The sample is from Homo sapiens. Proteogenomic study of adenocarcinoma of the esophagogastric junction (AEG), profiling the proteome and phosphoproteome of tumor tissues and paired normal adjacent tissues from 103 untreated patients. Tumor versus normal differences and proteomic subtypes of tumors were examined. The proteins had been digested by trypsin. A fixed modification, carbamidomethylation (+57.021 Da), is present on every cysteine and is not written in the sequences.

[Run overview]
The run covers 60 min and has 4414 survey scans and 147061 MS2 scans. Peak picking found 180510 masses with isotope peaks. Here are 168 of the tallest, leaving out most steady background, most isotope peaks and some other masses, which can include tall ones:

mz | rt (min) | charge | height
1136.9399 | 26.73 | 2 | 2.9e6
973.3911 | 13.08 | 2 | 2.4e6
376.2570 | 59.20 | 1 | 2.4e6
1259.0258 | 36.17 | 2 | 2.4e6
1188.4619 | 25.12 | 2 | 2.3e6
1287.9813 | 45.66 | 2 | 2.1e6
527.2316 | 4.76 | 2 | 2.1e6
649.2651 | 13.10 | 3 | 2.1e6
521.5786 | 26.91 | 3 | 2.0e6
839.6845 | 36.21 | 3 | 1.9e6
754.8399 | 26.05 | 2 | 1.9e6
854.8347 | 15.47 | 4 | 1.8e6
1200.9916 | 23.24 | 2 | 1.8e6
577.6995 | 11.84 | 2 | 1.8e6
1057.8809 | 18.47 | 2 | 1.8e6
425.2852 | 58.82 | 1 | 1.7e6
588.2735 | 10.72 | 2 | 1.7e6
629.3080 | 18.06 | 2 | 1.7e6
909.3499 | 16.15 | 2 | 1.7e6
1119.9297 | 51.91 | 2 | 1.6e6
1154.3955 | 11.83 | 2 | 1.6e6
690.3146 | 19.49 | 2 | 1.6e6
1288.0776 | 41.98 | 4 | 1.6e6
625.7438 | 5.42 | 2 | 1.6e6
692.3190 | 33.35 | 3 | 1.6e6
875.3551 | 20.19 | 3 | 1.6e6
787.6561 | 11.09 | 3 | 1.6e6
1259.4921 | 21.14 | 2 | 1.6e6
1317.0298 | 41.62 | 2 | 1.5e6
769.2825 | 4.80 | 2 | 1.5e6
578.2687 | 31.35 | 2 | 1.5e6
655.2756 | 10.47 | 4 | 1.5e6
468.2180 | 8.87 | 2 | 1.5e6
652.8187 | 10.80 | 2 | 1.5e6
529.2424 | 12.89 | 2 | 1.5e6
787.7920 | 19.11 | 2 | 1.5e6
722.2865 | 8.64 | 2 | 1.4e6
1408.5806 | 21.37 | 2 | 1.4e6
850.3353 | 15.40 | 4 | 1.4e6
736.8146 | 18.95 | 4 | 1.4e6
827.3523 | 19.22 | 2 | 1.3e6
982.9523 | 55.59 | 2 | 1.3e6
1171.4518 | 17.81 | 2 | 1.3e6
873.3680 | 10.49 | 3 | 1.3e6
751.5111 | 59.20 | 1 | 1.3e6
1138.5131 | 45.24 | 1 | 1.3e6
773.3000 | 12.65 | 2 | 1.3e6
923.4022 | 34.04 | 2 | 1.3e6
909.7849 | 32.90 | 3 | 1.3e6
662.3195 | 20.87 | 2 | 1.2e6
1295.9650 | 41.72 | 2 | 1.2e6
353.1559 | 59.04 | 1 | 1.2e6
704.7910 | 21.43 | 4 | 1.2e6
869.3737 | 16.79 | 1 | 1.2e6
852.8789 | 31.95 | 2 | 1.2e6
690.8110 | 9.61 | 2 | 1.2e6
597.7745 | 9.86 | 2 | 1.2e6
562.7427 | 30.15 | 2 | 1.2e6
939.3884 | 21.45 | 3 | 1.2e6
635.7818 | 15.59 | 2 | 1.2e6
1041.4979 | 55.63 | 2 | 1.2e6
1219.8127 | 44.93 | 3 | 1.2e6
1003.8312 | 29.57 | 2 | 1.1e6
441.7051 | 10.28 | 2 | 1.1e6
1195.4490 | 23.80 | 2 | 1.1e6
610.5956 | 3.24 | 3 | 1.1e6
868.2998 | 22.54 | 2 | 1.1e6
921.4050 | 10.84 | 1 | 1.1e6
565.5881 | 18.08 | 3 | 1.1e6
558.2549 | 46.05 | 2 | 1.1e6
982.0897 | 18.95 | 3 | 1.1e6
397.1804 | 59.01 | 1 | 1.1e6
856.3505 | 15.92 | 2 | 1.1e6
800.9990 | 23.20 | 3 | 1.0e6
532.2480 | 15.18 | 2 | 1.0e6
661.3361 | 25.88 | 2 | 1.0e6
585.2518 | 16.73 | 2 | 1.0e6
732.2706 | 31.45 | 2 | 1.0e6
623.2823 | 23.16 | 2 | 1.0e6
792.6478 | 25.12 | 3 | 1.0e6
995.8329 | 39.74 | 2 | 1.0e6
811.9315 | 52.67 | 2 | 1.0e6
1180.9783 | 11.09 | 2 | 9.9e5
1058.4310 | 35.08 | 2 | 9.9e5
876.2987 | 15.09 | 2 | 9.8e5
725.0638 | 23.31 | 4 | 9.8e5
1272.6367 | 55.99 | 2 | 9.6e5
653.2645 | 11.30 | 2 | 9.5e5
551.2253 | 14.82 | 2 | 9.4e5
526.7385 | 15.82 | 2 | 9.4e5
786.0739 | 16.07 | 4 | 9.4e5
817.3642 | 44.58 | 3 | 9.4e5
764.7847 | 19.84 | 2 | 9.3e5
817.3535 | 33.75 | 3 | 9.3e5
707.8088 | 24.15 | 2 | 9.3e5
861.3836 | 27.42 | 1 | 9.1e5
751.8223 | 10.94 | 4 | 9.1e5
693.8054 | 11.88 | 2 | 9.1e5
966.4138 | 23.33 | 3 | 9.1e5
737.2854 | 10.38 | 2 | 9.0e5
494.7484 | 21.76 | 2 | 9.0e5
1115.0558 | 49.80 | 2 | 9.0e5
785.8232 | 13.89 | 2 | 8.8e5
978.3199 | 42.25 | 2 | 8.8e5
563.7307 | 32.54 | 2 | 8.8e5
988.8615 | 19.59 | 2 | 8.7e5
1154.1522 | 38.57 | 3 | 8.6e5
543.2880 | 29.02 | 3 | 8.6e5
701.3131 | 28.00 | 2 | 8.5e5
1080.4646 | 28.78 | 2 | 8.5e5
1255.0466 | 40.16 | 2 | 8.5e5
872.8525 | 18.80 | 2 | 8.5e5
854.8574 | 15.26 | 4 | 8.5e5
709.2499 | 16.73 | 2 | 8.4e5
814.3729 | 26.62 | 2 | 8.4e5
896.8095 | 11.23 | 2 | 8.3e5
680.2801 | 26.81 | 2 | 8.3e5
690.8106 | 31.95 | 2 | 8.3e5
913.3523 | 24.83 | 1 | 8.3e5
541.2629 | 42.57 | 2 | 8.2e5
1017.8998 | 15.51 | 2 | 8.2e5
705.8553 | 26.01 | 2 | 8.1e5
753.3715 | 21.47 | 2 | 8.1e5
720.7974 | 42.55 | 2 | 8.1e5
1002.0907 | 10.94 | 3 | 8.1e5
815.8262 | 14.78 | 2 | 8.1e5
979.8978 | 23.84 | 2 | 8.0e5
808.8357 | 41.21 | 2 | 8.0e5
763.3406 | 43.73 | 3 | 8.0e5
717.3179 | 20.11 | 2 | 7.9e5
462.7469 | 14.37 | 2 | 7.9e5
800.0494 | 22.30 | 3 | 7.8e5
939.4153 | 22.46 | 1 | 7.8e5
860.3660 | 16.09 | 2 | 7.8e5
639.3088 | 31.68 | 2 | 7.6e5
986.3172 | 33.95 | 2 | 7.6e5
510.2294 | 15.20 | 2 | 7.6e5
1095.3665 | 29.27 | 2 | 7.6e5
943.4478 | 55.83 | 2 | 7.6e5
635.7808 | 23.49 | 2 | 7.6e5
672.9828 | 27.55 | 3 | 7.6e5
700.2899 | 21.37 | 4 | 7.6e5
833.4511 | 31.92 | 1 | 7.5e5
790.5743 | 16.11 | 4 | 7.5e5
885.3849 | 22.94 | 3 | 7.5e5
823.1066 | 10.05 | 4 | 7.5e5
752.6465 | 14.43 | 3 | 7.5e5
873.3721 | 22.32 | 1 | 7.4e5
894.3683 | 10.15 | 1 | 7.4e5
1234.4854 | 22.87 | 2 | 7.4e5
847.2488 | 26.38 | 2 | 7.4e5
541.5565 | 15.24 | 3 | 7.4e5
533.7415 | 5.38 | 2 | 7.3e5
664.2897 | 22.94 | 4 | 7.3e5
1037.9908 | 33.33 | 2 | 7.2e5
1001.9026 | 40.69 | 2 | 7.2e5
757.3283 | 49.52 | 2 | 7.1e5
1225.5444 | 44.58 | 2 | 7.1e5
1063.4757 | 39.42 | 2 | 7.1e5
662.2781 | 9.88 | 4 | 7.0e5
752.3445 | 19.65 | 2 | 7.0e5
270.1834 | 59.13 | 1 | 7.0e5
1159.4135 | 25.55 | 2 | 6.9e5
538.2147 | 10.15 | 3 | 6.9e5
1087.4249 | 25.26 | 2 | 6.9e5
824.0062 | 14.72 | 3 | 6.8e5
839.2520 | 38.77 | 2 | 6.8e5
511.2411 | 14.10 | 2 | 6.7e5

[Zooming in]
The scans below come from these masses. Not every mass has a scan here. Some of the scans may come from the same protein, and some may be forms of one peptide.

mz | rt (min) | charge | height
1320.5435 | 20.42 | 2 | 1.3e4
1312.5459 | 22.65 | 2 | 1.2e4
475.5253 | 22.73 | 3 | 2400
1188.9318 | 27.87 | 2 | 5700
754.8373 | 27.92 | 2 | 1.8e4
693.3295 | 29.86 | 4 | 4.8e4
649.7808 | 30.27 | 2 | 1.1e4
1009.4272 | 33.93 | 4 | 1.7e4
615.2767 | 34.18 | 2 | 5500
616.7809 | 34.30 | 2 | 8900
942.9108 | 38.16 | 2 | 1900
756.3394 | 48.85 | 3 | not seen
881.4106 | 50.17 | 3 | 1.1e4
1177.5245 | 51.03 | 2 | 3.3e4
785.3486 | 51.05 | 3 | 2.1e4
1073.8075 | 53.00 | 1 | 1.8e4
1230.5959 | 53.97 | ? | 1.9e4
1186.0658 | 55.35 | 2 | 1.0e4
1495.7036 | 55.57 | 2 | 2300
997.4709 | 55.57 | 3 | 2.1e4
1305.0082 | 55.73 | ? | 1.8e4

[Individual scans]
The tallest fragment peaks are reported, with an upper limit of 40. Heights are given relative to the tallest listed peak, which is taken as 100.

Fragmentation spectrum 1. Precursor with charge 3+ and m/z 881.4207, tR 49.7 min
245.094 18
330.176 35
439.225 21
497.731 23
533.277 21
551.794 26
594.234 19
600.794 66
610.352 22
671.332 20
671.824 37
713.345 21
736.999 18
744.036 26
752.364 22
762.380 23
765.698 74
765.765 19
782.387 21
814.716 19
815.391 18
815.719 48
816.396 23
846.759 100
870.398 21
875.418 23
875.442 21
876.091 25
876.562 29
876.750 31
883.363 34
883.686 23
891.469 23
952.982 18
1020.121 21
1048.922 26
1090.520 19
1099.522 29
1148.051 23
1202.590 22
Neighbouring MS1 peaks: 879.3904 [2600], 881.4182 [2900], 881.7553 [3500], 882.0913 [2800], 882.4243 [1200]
Interpretation: ISFPPSCPDAVVATPPGAS(ph)PPVKDR
Assignment confidence: low, 60%
Lower-ranked matches: none found
Assignments: 765.698 y22+++, 600.794 y11++, 330.176 b3-H2O, 1099.522 y21++, 551.794 y11-H3PO4++, 875.418 parent-H2O+++, 1148.051 y22++, 1090.520 y21-H2O++

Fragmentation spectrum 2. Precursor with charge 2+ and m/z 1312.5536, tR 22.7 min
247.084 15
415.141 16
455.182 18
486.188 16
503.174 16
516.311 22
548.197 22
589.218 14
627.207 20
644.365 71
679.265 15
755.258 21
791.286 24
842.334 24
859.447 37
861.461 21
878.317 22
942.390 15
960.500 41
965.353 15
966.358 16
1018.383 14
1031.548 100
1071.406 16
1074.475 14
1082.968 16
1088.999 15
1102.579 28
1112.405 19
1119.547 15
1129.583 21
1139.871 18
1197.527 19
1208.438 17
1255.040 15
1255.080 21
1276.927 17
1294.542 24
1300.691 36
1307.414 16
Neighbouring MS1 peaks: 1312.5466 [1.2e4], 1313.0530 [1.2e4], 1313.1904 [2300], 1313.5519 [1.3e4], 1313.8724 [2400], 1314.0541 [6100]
Interpretation: MAEESSSSSSSSS(ph)PTAATSQQQQLK
Assignment confidence: very low, 35%
Lower-ranked matches: MAEESSS(ph)SSSSSSPTAATSQQQQLK - very low, 10%; MAEESSSSSSS(ph)SSPTAATSQQQQLK - very low, 10%; MAEESSSS(ph)SSSSSPTAATSQQQQLK - very low, 10%
Same sequence; the site is what is uncertain.
Assignments under the best match: 1031.548 y9, 644.365 y5, 960.500 y8, 859.447 y7, 1300.691 y12, 1102.579 y10, 791.286 b8-H2O, 878.317 b9-H2O, 516.311 y4, 548.197 b5, 966.358 b10-H2O M+1, 965.353 b10-H2O

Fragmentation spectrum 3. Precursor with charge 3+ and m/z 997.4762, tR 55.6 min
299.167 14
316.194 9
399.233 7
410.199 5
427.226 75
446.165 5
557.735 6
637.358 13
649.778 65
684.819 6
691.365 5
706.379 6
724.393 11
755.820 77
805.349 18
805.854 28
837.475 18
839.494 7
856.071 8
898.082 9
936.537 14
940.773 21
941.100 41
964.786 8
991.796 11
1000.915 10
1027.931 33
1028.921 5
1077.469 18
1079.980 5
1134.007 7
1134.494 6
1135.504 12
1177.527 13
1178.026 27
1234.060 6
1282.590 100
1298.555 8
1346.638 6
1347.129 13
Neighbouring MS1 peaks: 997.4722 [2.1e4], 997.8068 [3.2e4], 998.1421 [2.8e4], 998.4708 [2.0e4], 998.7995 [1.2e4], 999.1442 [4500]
Interpretation: VAQQPLSLVGCEVVPDPSPDHLY(ph)SFR
Assignment confidence: fairly high, 90%
Lower-ranked matches: none found
Assignments: 1282.590 y22++, 755.820 y12++, 427.226 b4, 649.778 y10++, 941.100 y24+++ M+1, 1027.931 y17++, 805.854 y13++ M+1, 1178.026 y20++ M+1, 940.773 y24+++, 837.475 b8, 1077.469 y18++, 805.349 y13++, 936.537 b9, 299.167 b3, 637.358 b6, 1177.527 y20++, 724.393 b7, 991.796 parent-NH3+++, 898.082 y23+++, 1298.555 y10, 1134.007 y19++, 399.233 a4, 1234.060 y21++, 557.735 y8++, 706.379 b7-H2O, 446.165 int VGCE, 410.199 b4-NH3

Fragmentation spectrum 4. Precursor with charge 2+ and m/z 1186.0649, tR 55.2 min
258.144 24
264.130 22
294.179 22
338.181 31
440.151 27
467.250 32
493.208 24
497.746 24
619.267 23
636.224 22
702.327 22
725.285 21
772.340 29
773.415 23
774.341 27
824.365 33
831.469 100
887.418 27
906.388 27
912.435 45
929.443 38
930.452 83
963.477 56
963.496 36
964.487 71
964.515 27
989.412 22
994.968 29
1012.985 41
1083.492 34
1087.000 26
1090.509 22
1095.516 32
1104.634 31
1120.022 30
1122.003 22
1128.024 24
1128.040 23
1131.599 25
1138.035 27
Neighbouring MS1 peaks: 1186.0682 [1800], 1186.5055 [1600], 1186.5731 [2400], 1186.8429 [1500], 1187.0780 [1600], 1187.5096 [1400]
Interpretation: ISFPPSCPDAVVATPPGAS(ph)PPVK
Assignment confidence: low, 60%
Lower-ranked matches: none found
Assignments: 831.469 y9-H3PO4, 912.435 y9-NH3, 929.443 y9, 963.496 y20-H3PO4++

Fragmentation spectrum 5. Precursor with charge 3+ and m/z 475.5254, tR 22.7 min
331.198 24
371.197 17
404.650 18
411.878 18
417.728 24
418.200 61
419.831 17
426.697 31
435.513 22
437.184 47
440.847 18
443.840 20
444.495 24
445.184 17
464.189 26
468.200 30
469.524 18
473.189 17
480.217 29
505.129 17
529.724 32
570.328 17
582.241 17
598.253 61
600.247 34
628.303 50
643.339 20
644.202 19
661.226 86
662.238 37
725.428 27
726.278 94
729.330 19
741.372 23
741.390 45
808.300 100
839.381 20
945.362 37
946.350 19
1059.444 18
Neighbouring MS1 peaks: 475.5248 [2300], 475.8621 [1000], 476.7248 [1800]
Interpretation: DNHLHFY(ph)QDR
Assignment confidence: high, 99%
Lower-ranked matches: none found
Assignments: 808.300 y5, 661.226 y4, 418.200 y3, 598.253 y8++, 437.184 y9+++, 945.362 y6, 600.247 b5-NH3, 529.724 y7++, 480.217 b4, 644.202 y4-NH3, 469.524 parent-H2O+++, 404.650 y5++, 473.189 y6++

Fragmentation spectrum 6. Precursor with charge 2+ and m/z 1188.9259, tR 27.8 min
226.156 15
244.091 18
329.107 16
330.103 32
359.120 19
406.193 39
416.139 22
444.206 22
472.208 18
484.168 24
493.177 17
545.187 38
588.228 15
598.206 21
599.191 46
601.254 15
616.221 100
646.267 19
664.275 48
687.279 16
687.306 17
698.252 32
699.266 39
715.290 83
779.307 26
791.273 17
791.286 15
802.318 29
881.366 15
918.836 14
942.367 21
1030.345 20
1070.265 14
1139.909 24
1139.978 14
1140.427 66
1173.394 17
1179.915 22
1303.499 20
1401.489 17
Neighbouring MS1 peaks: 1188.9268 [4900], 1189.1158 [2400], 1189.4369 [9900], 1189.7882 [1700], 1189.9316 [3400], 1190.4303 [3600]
Interpretation: NEDGEAVSSSYES(ph)YDEEDGSK
Assignment confidence: fairly high, 95%
Lower-ranked matches: none found
Assignments: 616.221 b6, 715.290 b7, 1140.427 y10-H3PO4, 664.275 y6, 599.191 b6-NH3, 406.193 y4, 545.187 b5, 698.252 b7-NH3, 802.318 b8, 779.307 y7, 1179.915 parent-H2O++, 416.139 b4, 598.206 b6-H2O, 942.367 y8, 1303.499 y11-H3PO4, 646.267 y6-H2O, 359.120 b3, 244.091 b2, 1401.489 y11, 588.228 a6

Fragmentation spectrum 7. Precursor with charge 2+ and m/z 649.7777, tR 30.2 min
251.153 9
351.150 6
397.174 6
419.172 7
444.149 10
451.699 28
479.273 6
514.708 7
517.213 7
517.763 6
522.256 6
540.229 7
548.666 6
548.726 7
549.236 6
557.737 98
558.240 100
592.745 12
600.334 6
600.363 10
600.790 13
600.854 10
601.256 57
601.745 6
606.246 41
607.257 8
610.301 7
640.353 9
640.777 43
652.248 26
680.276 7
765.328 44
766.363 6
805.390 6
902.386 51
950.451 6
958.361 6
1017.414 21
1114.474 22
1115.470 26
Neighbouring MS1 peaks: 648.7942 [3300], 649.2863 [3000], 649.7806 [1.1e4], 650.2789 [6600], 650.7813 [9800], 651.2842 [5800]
Interpretation: PSPDHLY(ph)SFR
Assignment confidence: high, 99%
Lower-ranked matches: none found
Assignments: 558.240 y8++ M+1, 557.737 y8++, 601.256 y9++, 902.386 y6, 765.328 y5, 640.777 parent-H2O++, 451.699 y6++, 1115.470 y8 M+1, 652.248 y4, 1114.474 y8, 1017.414 y7, 600.790 parent-H3PO4++, 592.745 y9-NH3++, 444.149 int LY(ph)S, 548.726 y8-H2O++, 549.236 y8-NH3++, 397.174 b4

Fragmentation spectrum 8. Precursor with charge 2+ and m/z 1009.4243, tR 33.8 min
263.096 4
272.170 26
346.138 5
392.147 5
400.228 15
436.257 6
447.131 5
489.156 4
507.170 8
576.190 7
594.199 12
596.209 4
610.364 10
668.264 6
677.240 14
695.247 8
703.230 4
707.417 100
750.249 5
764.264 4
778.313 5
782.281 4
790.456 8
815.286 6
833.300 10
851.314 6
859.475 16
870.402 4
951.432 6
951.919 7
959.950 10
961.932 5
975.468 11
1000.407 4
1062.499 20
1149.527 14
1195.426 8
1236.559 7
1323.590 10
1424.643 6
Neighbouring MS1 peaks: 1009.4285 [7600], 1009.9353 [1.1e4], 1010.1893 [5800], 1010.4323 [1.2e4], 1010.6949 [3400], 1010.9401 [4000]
Interpretation: EDFDSTSSSSST(ph)PPLQPR
Assignment confidence: fairly high, 90%
Lower-ranked matches: EDFDSTSSSSS(ph)TPPLQPR - very low, 5%
Same sequence; the site is what is uncertain.
Assignments under the best match: 707.417 y6, 272.170 y2, 1062.499 y9, 400.228 y3, 677.240 b6-H2O, 1149.527 y10, 594.199 b5, 975.468 y8, 610.364 y5, 1323.590 y12, 507.170 b4, 790.456 y7-H3PO4, 695.247 b6, 576.190 b5-H2O, 1236.559 y11, 851.314 b8-H2O, 436.257 int PPLQ, 1424.643 y13, 392.147 b3, 764.264 b7-H2O, 782.281 b7, 489.156 b4-H2O, 1000.407 parent-H2O++

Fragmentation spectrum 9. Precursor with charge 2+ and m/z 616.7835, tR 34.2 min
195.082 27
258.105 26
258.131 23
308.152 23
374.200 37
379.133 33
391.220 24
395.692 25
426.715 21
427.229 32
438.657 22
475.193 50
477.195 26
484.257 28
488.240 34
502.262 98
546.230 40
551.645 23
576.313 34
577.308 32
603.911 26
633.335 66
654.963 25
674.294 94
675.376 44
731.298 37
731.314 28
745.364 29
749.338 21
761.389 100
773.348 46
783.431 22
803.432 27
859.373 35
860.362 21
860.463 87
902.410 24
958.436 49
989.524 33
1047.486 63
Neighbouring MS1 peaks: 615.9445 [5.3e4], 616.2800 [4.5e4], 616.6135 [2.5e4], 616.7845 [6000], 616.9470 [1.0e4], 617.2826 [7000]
Interpretation: GQPS(ph)PLAQVQQ
Assignment confidence: high, 99%
Lower-ranked matches: none found
Assignments: 761.389 b8-H3PO4, 502.262 y4, 674.294 int PS(ph)PLAQ, 860.463 b9-H3PO4, 633.335 b7-H3PO4, 1047.486 y9, 475.193 int PS(ph)PL, 958.436 b9, 546.230 int PS(ph)PLA, 374.200 y3, 859.373 b8, 427.229 int AQVQ, 731.314 b7, 258.105 y2-NH3, 783.431 y7

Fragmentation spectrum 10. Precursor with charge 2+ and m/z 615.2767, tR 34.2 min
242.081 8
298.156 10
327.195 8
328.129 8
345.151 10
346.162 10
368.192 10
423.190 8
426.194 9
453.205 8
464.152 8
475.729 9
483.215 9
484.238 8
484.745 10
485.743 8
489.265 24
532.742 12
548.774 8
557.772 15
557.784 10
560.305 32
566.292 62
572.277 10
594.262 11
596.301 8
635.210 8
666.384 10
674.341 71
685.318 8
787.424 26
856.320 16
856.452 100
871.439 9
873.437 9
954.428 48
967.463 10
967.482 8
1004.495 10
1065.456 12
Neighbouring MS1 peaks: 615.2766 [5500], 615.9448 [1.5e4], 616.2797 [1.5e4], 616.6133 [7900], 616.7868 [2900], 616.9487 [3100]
Interpretation: FQS(ph)LNADINK
Assignment confidence: high, 99%
Lower-ranked matches: none found
Assignments: 856.452 y8-H3PO4, 674.341 y6, 566.292 parent-H3PO4++, 954.428 y8, 560.305 y5, 787.424 y7, 489.265 y4, 856.320 b7, 532.742 y9-H2O++, 1065.456 b9-H2O, 345.151 b3-H3PO4, 572.277 b5-H3PO4, 871.439 b8-H3PO4

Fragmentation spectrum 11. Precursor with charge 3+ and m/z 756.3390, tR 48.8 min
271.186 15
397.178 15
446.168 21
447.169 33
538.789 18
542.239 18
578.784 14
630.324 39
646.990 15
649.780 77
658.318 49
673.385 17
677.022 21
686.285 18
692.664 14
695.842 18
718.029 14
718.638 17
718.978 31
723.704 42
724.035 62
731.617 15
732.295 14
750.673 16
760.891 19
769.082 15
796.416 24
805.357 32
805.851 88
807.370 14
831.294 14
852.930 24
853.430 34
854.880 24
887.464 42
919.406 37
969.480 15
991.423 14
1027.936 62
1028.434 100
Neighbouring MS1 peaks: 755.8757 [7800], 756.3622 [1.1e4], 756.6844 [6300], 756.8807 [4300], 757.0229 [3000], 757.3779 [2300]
Against scan 3, this peptide measures about 723.41 Da lighter. Recurring here: that scan's y10++, y13++ and y17++.
Interpretation: LVGCEVVPDPSPDHLY(ph)SFR
Assignment confidence: low, 55%
Lower-ranked matches: LVGCEVVPDPS(ph)PDHLYSFR - very low, 10%; LVGCEVVPDPSPDHLYS(ph)FR - very low, 10%
Same sequence; the site is what is uncertain.
Assignments under the best match: 1028.434 y17++ M+1, 649.780 y10++, 1027.936 y17++, 658.318 b6, 630.324 a6, 919.406 y15++, 805.357 y13++, 854.880 y14++, 446.168 int VGCE, 750.673 parent-NH3+++, 969.480 b9

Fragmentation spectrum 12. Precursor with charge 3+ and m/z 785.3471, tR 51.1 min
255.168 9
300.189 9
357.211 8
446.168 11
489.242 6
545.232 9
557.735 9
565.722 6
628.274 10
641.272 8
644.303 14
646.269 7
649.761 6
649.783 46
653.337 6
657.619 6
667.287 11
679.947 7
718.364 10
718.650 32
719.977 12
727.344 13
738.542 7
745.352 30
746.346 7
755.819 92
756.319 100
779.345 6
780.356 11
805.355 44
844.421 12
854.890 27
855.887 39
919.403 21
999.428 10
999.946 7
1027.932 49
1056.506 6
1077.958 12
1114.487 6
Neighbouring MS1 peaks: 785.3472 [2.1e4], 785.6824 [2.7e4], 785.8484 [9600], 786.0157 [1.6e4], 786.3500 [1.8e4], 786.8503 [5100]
Compared with scan 3, this peptide measures about 636.39 Da lighter. The peaks in common include scan 3's y8++, y10++, y12++, y13++ and y17++.
Interpretation: SLVGCEVVPDPSPDHLY(ph)SFR
Assignment confidence: fairly high, 85%
Lower-ranked matches: none found
Assignments: 756.319 y12++ M+1, 755.819 y12++, 1027.932 y17++, 649.783 y10++, 805.355 y13++, 718.650 y18+++, 745.352 b7, 854.890 y14++, 919.403 y15++, 727.344 b7-H2O, 844.421 b8, 446.168 int VGCE, 628.274 b6-H2O, 999.428 y16++, 557.735 y8++, 300.189 b3, 357.211 b4, 641.272 y10-NH3++, 779.345 parent-H2O+++, 1114.487 y8, 1056.506 b10

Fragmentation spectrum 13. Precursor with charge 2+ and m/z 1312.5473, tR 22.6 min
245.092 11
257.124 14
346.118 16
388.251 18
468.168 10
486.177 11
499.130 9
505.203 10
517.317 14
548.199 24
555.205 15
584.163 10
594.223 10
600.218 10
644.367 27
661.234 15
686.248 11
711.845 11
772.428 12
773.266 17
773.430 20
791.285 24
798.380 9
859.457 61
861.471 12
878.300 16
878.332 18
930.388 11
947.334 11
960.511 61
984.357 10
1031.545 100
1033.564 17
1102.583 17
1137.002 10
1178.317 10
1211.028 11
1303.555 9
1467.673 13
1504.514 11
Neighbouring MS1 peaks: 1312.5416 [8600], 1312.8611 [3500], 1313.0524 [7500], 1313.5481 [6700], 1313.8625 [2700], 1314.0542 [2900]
Interpretation: MAEESSSSSSSSS(ph)PTAATSQQQQLK
Assignment confidence: low, 60%
Lower-ranked matches: MAEESSSSSSSS(ph)SPTAATSQQQQLK - very low, 5%
Same sequence; the site is what is uncertain.
Assignments under the best match: 1031.545 y9, 859.457 y7, 960.511 y8, 644.367 y5, 791.285 b8-H2O, 548.199 b5, 388.251 y3, 1102.583 y10, 257.124 int QQ, 1467.673 y13, 772.428 y6, 1504.514 b15-H2O, 1303.555 parent-H2O++

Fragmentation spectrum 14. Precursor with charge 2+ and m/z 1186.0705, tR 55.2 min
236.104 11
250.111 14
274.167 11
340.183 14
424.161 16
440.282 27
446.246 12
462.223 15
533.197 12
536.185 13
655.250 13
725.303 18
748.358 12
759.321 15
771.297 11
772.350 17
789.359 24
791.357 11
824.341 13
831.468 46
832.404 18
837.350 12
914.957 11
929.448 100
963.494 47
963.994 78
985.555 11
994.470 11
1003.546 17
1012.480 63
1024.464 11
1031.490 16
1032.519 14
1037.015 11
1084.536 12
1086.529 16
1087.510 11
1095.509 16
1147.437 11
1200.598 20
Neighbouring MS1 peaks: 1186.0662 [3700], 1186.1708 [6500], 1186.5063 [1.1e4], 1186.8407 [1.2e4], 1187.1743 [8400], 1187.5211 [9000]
Interpretation: ISFPPSCPDAVVATPPGAS(ph)PPVK
Assignment confidence: fairly high, 90%
Lower-ranked matches: none found
Assignments: 929.448 y9, 963.994 y20-H3PO4++ M+1, 1012.480 y20++, 963.494 y20-H3PO4++, 831.468 y9-H3PO4, 440.282 y4, 789.359 b7, 1200.598 y12, 1003.546 y11-H3PO4, 914.957 y19-H3PO4++

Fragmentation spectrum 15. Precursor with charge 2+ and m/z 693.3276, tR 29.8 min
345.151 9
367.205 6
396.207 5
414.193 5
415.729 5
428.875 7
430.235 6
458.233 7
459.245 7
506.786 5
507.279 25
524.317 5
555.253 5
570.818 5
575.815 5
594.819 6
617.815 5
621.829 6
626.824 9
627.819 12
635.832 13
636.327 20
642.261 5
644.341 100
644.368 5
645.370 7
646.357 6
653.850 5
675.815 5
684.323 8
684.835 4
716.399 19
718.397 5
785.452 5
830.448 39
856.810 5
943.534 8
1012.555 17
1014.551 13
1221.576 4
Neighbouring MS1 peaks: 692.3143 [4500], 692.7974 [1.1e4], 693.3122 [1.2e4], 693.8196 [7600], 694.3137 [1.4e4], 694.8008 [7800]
Against scan 10, the neutral mass is about 156.10 Da heavier. Moved by the same mass: scan 10's y4 to 645.370 (y5 here), y6 to 830.448 (y7 here), y7 to 943.534 (y8 here).
Interpretation: FQS(ph)LNADINKR
Assignment confidence: high, 99%
Lower-ranked matches: none found
Assignments: 644.341 parent-H3PO4++, 830.448 y7, 1012.555 y9-H3PO4, 943.534 y8, 684.323 parent-H2O++, 645.370 y5, 415.729 y7++, 506.786 y9-H3PO4++, 1221.576 y10-NH3

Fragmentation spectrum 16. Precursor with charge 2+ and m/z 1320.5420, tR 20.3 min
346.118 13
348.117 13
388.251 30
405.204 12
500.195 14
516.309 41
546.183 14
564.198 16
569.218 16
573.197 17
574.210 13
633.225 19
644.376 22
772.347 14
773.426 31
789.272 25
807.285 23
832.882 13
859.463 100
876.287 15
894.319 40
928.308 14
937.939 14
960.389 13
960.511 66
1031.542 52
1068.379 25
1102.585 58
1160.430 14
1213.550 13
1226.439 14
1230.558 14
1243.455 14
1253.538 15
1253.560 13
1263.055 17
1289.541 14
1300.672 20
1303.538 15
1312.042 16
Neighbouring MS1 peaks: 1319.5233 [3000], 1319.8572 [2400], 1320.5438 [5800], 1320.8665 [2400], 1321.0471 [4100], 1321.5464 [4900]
Interpretation: M(ox)AEESSSSSSSSS(ph)PTAATSQQQQLK
Assignment confidence: very low, 35%
Lower-ranked matches: M(ox)AEESSSS(ph)SSSSSPTAATSQQQQLK - very low, 10%; M(ox)AEESSSSSSS(ph)SSPTAATSQQQQLK - very low, 10%; M(ox)AEESSSSSS(ph)SSSPTAATSQQQQLK - very low, 10%
Same sequence; the site is what is uncertain.
Assignments under the best match: 859.463 y7, 960.511 y8, 1102.585 y10, 1031.542 y9, 516.309 y4, 894.319 b9-H2O, 388.251 y3, 1068.379 b11-H2O, 807.285 b8-H2O, 644.376 y5, 1300.672 y12, 633.225 b6-H2O, 564.198 b5, 1312.042 parent-NH3++, 500.195 b5-CH4SO, 546.183 b5-H2O, 348.117 b3

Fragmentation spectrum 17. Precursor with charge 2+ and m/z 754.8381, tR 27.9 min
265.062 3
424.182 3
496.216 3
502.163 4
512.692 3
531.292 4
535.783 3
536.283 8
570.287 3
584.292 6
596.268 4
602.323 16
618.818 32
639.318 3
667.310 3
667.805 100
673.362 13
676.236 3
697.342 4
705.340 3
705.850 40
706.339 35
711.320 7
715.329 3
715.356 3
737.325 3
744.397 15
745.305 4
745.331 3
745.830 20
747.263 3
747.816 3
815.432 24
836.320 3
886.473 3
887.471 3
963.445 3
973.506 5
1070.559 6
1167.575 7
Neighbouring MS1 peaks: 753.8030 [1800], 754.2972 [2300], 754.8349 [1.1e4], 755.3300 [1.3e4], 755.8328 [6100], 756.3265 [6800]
Interpretation: SSPS(ph)PSAAAAAQEVR
Assignment confidence: high, 99%
Lower-ranked matches: none found
Assignments: 667.805 y13++, 705.850 parent-H3PO4++, 618.818 y13-H3PO4++, 815.432 y8, 745.830 parent-H2O++, 602.323 y5, 744.397 y7, 673.362 y6, 711.320 y14++, 1070.559 y11, 973.506 y10, 531.292 y4, 596.268 b7-H3PO4, 887.471 y9 M+1, 747.263 b8-H2O, 886.473 y9, 676.236 b7-H2O, 570.287 y12-H3PO4++, 836.320 b9, 667.310 b8-H3PO4, 535.783 y11++

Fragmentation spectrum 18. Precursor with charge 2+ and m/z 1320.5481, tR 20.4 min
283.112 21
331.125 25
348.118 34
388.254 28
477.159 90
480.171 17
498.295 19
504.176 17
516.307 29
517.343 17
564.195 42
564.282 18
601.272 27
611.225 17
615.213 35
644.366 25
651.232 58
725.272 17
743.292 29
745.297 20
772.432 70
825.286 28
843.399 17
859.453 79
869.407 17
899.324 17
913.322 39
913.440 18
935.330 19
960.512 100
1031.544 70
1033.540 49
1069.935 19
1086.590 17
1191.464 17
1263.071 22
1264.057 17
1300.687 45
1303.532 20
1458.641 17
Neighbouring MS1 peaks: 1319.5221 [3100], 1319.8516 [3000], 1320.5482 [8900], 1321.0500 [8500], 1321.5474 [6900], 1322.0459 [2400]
Interpretation: M(ox)AEESSSSSSSSS(ph)PTAATSQQQQLK
Assignment confidence: low, 50%
Lower-ranked matches: M(ox)AEESSSSSSS(ph)SSPTAATSQQQQLK - very low, 10%; M(ox)AEESSSSSSSS(ph)SPTAATSQQQQLK - very low, 10%; M(ox)AEESSSSSS(ph)SSSPTAATSQQQQLK - very low, 10%
Same sequence; the site is what is uncertain.
Assignments under the best match: 960.512 y8, 477.159 b4, 859.453 y7, 772.432 y6, 1031.544 y9, 651.232 b6, 1300.687 y12, 564.195 b5, 348.118 b3, 516.307 y4, 388.254 y3, 825.286 b8, 644.366 y5

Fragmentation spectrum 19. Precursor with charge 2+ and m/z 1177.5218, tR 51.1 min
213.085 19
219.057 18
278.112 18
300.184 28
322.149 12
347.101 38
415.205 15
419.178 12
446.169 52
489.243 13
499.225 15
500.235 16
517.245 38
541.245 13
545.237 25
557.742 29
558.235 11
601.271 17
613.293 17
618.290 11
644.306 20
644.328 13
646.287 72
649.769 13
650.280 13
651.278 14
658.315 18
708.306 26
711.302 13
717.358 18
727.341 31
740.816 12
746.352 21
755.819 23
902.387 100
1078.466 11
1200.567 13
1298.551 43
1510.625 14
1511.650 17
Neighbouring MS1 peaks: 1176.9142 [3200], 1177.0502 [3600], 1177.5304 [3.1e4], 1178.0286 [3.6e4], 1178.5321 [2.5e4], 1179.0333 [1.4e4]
Compared with scan 3, the neutral mass is about 636.38 Da lighter. The peaks in common include scan 3's y10, y10++ and y12++.
Interpretation: SLVGCEVVPDPSPDHLYS(ph)FR
Assignment confidence: medium, 70%
Lower-ranked matches: SLVGCEVVPDPSPDHLY(ph)SFR - very low, 10%
Same sequence; the site is what is uncertain.
Assignments under the best match: 902.387 y6, 646.287 b6, 446.169 int VGCE, 1298.551 y10, 347.101 int GCE, 517.245 b5, 727.341 b7-H2O, 755.819 y12++, 213.085 int PD, 658.315 y11-H3PO4++, 499.225 b5-H2O, 1510.625 y12, 649.769 y10++, 1200.567 y10-H3PO4, 489.243 a5, 618.290 a6

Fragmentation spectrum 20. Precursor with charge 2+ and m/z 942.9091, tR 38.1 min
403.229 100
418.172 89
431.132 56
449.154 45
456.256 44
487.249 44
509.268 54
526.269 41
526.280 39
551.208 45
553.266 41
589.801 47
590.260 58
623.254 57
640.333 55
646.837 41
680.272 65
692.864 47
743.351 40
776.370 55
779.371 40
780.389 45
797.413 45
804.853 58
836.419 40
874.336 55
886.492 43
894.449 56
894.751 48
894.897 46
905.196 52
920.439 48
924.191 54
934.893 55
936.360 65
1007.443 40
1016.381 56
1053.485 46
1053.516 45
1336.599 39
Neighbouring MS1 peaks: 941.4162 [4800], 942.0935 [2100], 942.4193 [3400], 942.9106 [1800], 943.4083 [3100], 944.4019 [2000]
Interpretation: DGGFSSPS(ph)PSAAAAAQEVR
Assignment confidence: low, 40%
Lower-ranked matches: DGGFSSPSPS(ph)AAAAAQEVR - very low, 30%; DGGFSS(ph)PSPSAAAAAQEVR - very low, 10%; DGGFS(ph)SPSPSAAAAAQEVR - very low, 10%
Same sequence; the site is what is uncertain.
Assignments under the best match: 403.229 y3, 551.208 b6, 797.413 y8-H2O, 1053.516 y11-NH3, 487.249 y10++, 779.371 y16-H3PO4++, 836.419 y18-H3PO4++

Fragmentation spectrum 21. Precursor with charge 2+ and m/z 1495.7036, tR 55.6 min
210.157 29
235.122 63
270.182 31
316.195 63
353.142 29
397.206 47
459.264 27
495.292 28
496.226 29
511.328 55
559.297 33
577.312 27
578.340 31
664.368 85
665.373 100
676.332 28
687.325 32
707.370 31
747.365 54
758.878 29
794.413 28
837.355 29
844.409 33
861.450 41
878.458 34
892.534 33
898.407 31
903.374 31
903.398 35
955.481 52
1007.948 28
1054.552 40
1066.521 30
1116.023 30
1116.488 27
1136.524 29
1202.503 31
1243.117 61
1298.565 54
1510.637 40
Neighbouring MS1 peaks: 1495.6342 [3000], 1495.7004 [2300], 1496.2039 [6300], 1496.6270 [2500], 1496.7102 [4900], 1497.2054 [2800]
Interpretation: VAQQPLSLVGCEVVPDPSPDHLYS(ph)FR
Assignment confidence: very low, 35%
Lower-ranked matches: VAQQPLSLVGCEVVPDPSPDHLY(ph)SFR - very low, 15%; VAQQPLSLVGCEVVPDPS(ph)PDHLYSFR - very low, 5%
Same sequence; the site is what is uncertain.
Assignments under the best match: 1243.117 b23-NH3++, 1298.565 y10, 1510.637 y12, 707.370 b7-NH3

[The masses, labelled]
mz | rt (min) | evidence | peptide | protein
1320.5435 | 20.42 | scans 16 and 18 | M(ox)AEESSSSSSSSS(ph)PTAATSQQQQLK (site uncertain) | CUL4B
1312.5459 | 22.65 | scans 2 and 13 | MAEESSSSSSSSS(ph)PTAATSQQQQLK (uncertain) | CUL4B, if the peptide is right
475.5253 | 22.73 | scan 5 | DNHLHFY(ph)QDR | AFAP1L2
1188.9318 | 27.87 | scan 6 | NEDGEAVSSSYES(ph)YDEEDGSK | AFAP1L2
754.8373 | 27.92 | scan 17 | SSPS(ph)PSAAAAAQEVR | CUL4B
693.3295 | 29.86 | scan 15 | FQS(ph)LNADINKR | SERPINB1
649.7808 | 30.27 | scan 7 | PSPDHLY(ph)SFR | AFAP1L2
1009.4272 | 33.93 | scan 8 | EDFDSTSSSSST(ph)PPLQPR (site uncertain) | CUL4B
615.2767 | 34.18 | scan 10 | FQS(ph)LNADINK | SERPINB1
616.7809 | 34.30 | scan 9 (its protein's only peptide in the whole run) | GQPS(ph)PLAQVQQ | MAPK8 (or a close relative) (rests on one peptide)
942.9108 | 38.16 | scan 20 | DGGFSSPS(ph)PSAAAAAQEVR (site uncertain) | CUL4B
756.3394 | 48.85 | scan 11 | LVGCEVVPDPSPDHLY(ph)SFR (uncertain) | AFAP1L2, if the peptide is right
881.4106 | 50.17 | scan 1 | ISFPPSCPDAVVATPPGAS(ph)PPVKDR (uncertain) | AFAP1L2, if the peptide is right
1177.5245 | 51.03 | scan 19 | SLVGCEVVPDPSPDHLYS(ph)FR (uncertain) | AFAP1L2, if the peptide is right
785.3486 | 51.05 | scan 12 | SLVGCEVVPDPSPDHLY(ph)SFR | AFAP1L2
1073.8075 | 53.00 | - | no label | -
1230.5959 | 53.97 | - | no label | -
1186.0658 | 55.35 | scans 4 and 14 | ISFPPSCPDAVVATPPGAS(ph)PPVK | AFAP1L2
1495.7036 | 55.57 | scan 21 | VAQQPLSLVGCEVVPDPSPDHLYS(ph)FR (only a guess) | AFAP1L2, if the peptide is right
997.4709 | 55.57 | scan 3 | VAQQPLSLVGCEVVPDPSPDHLY(ph)SFR | AFAP1L2
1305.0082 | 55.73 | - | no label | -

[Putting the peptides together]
- Scans 3, 5, 6, 7, 12 and 14: 6 peptides of Actin filament-associated protein 1-like 2 (AFAP1L2, Q8N4X5). These scans cover residues 135-155, 377-386, 391-416 and 622-644 of its 818 residues. Scans 1, 4, 11, 19 and 21 may belong here too.
- Scans 8, 17, 18 and 20: 4 peptides of Cullin-4B (CUL4B, Q13620). These scans cover residues 21-39, 74-91 and 134-158 of its 913 residues. Scans 2, 13 and 16 may belong here too.
- Scans 10 and 15: 2 peptides of Leukocyte elastase inhibitor (SERPINB1, P30740). These scans cover residues 70-80 of its 379 residues.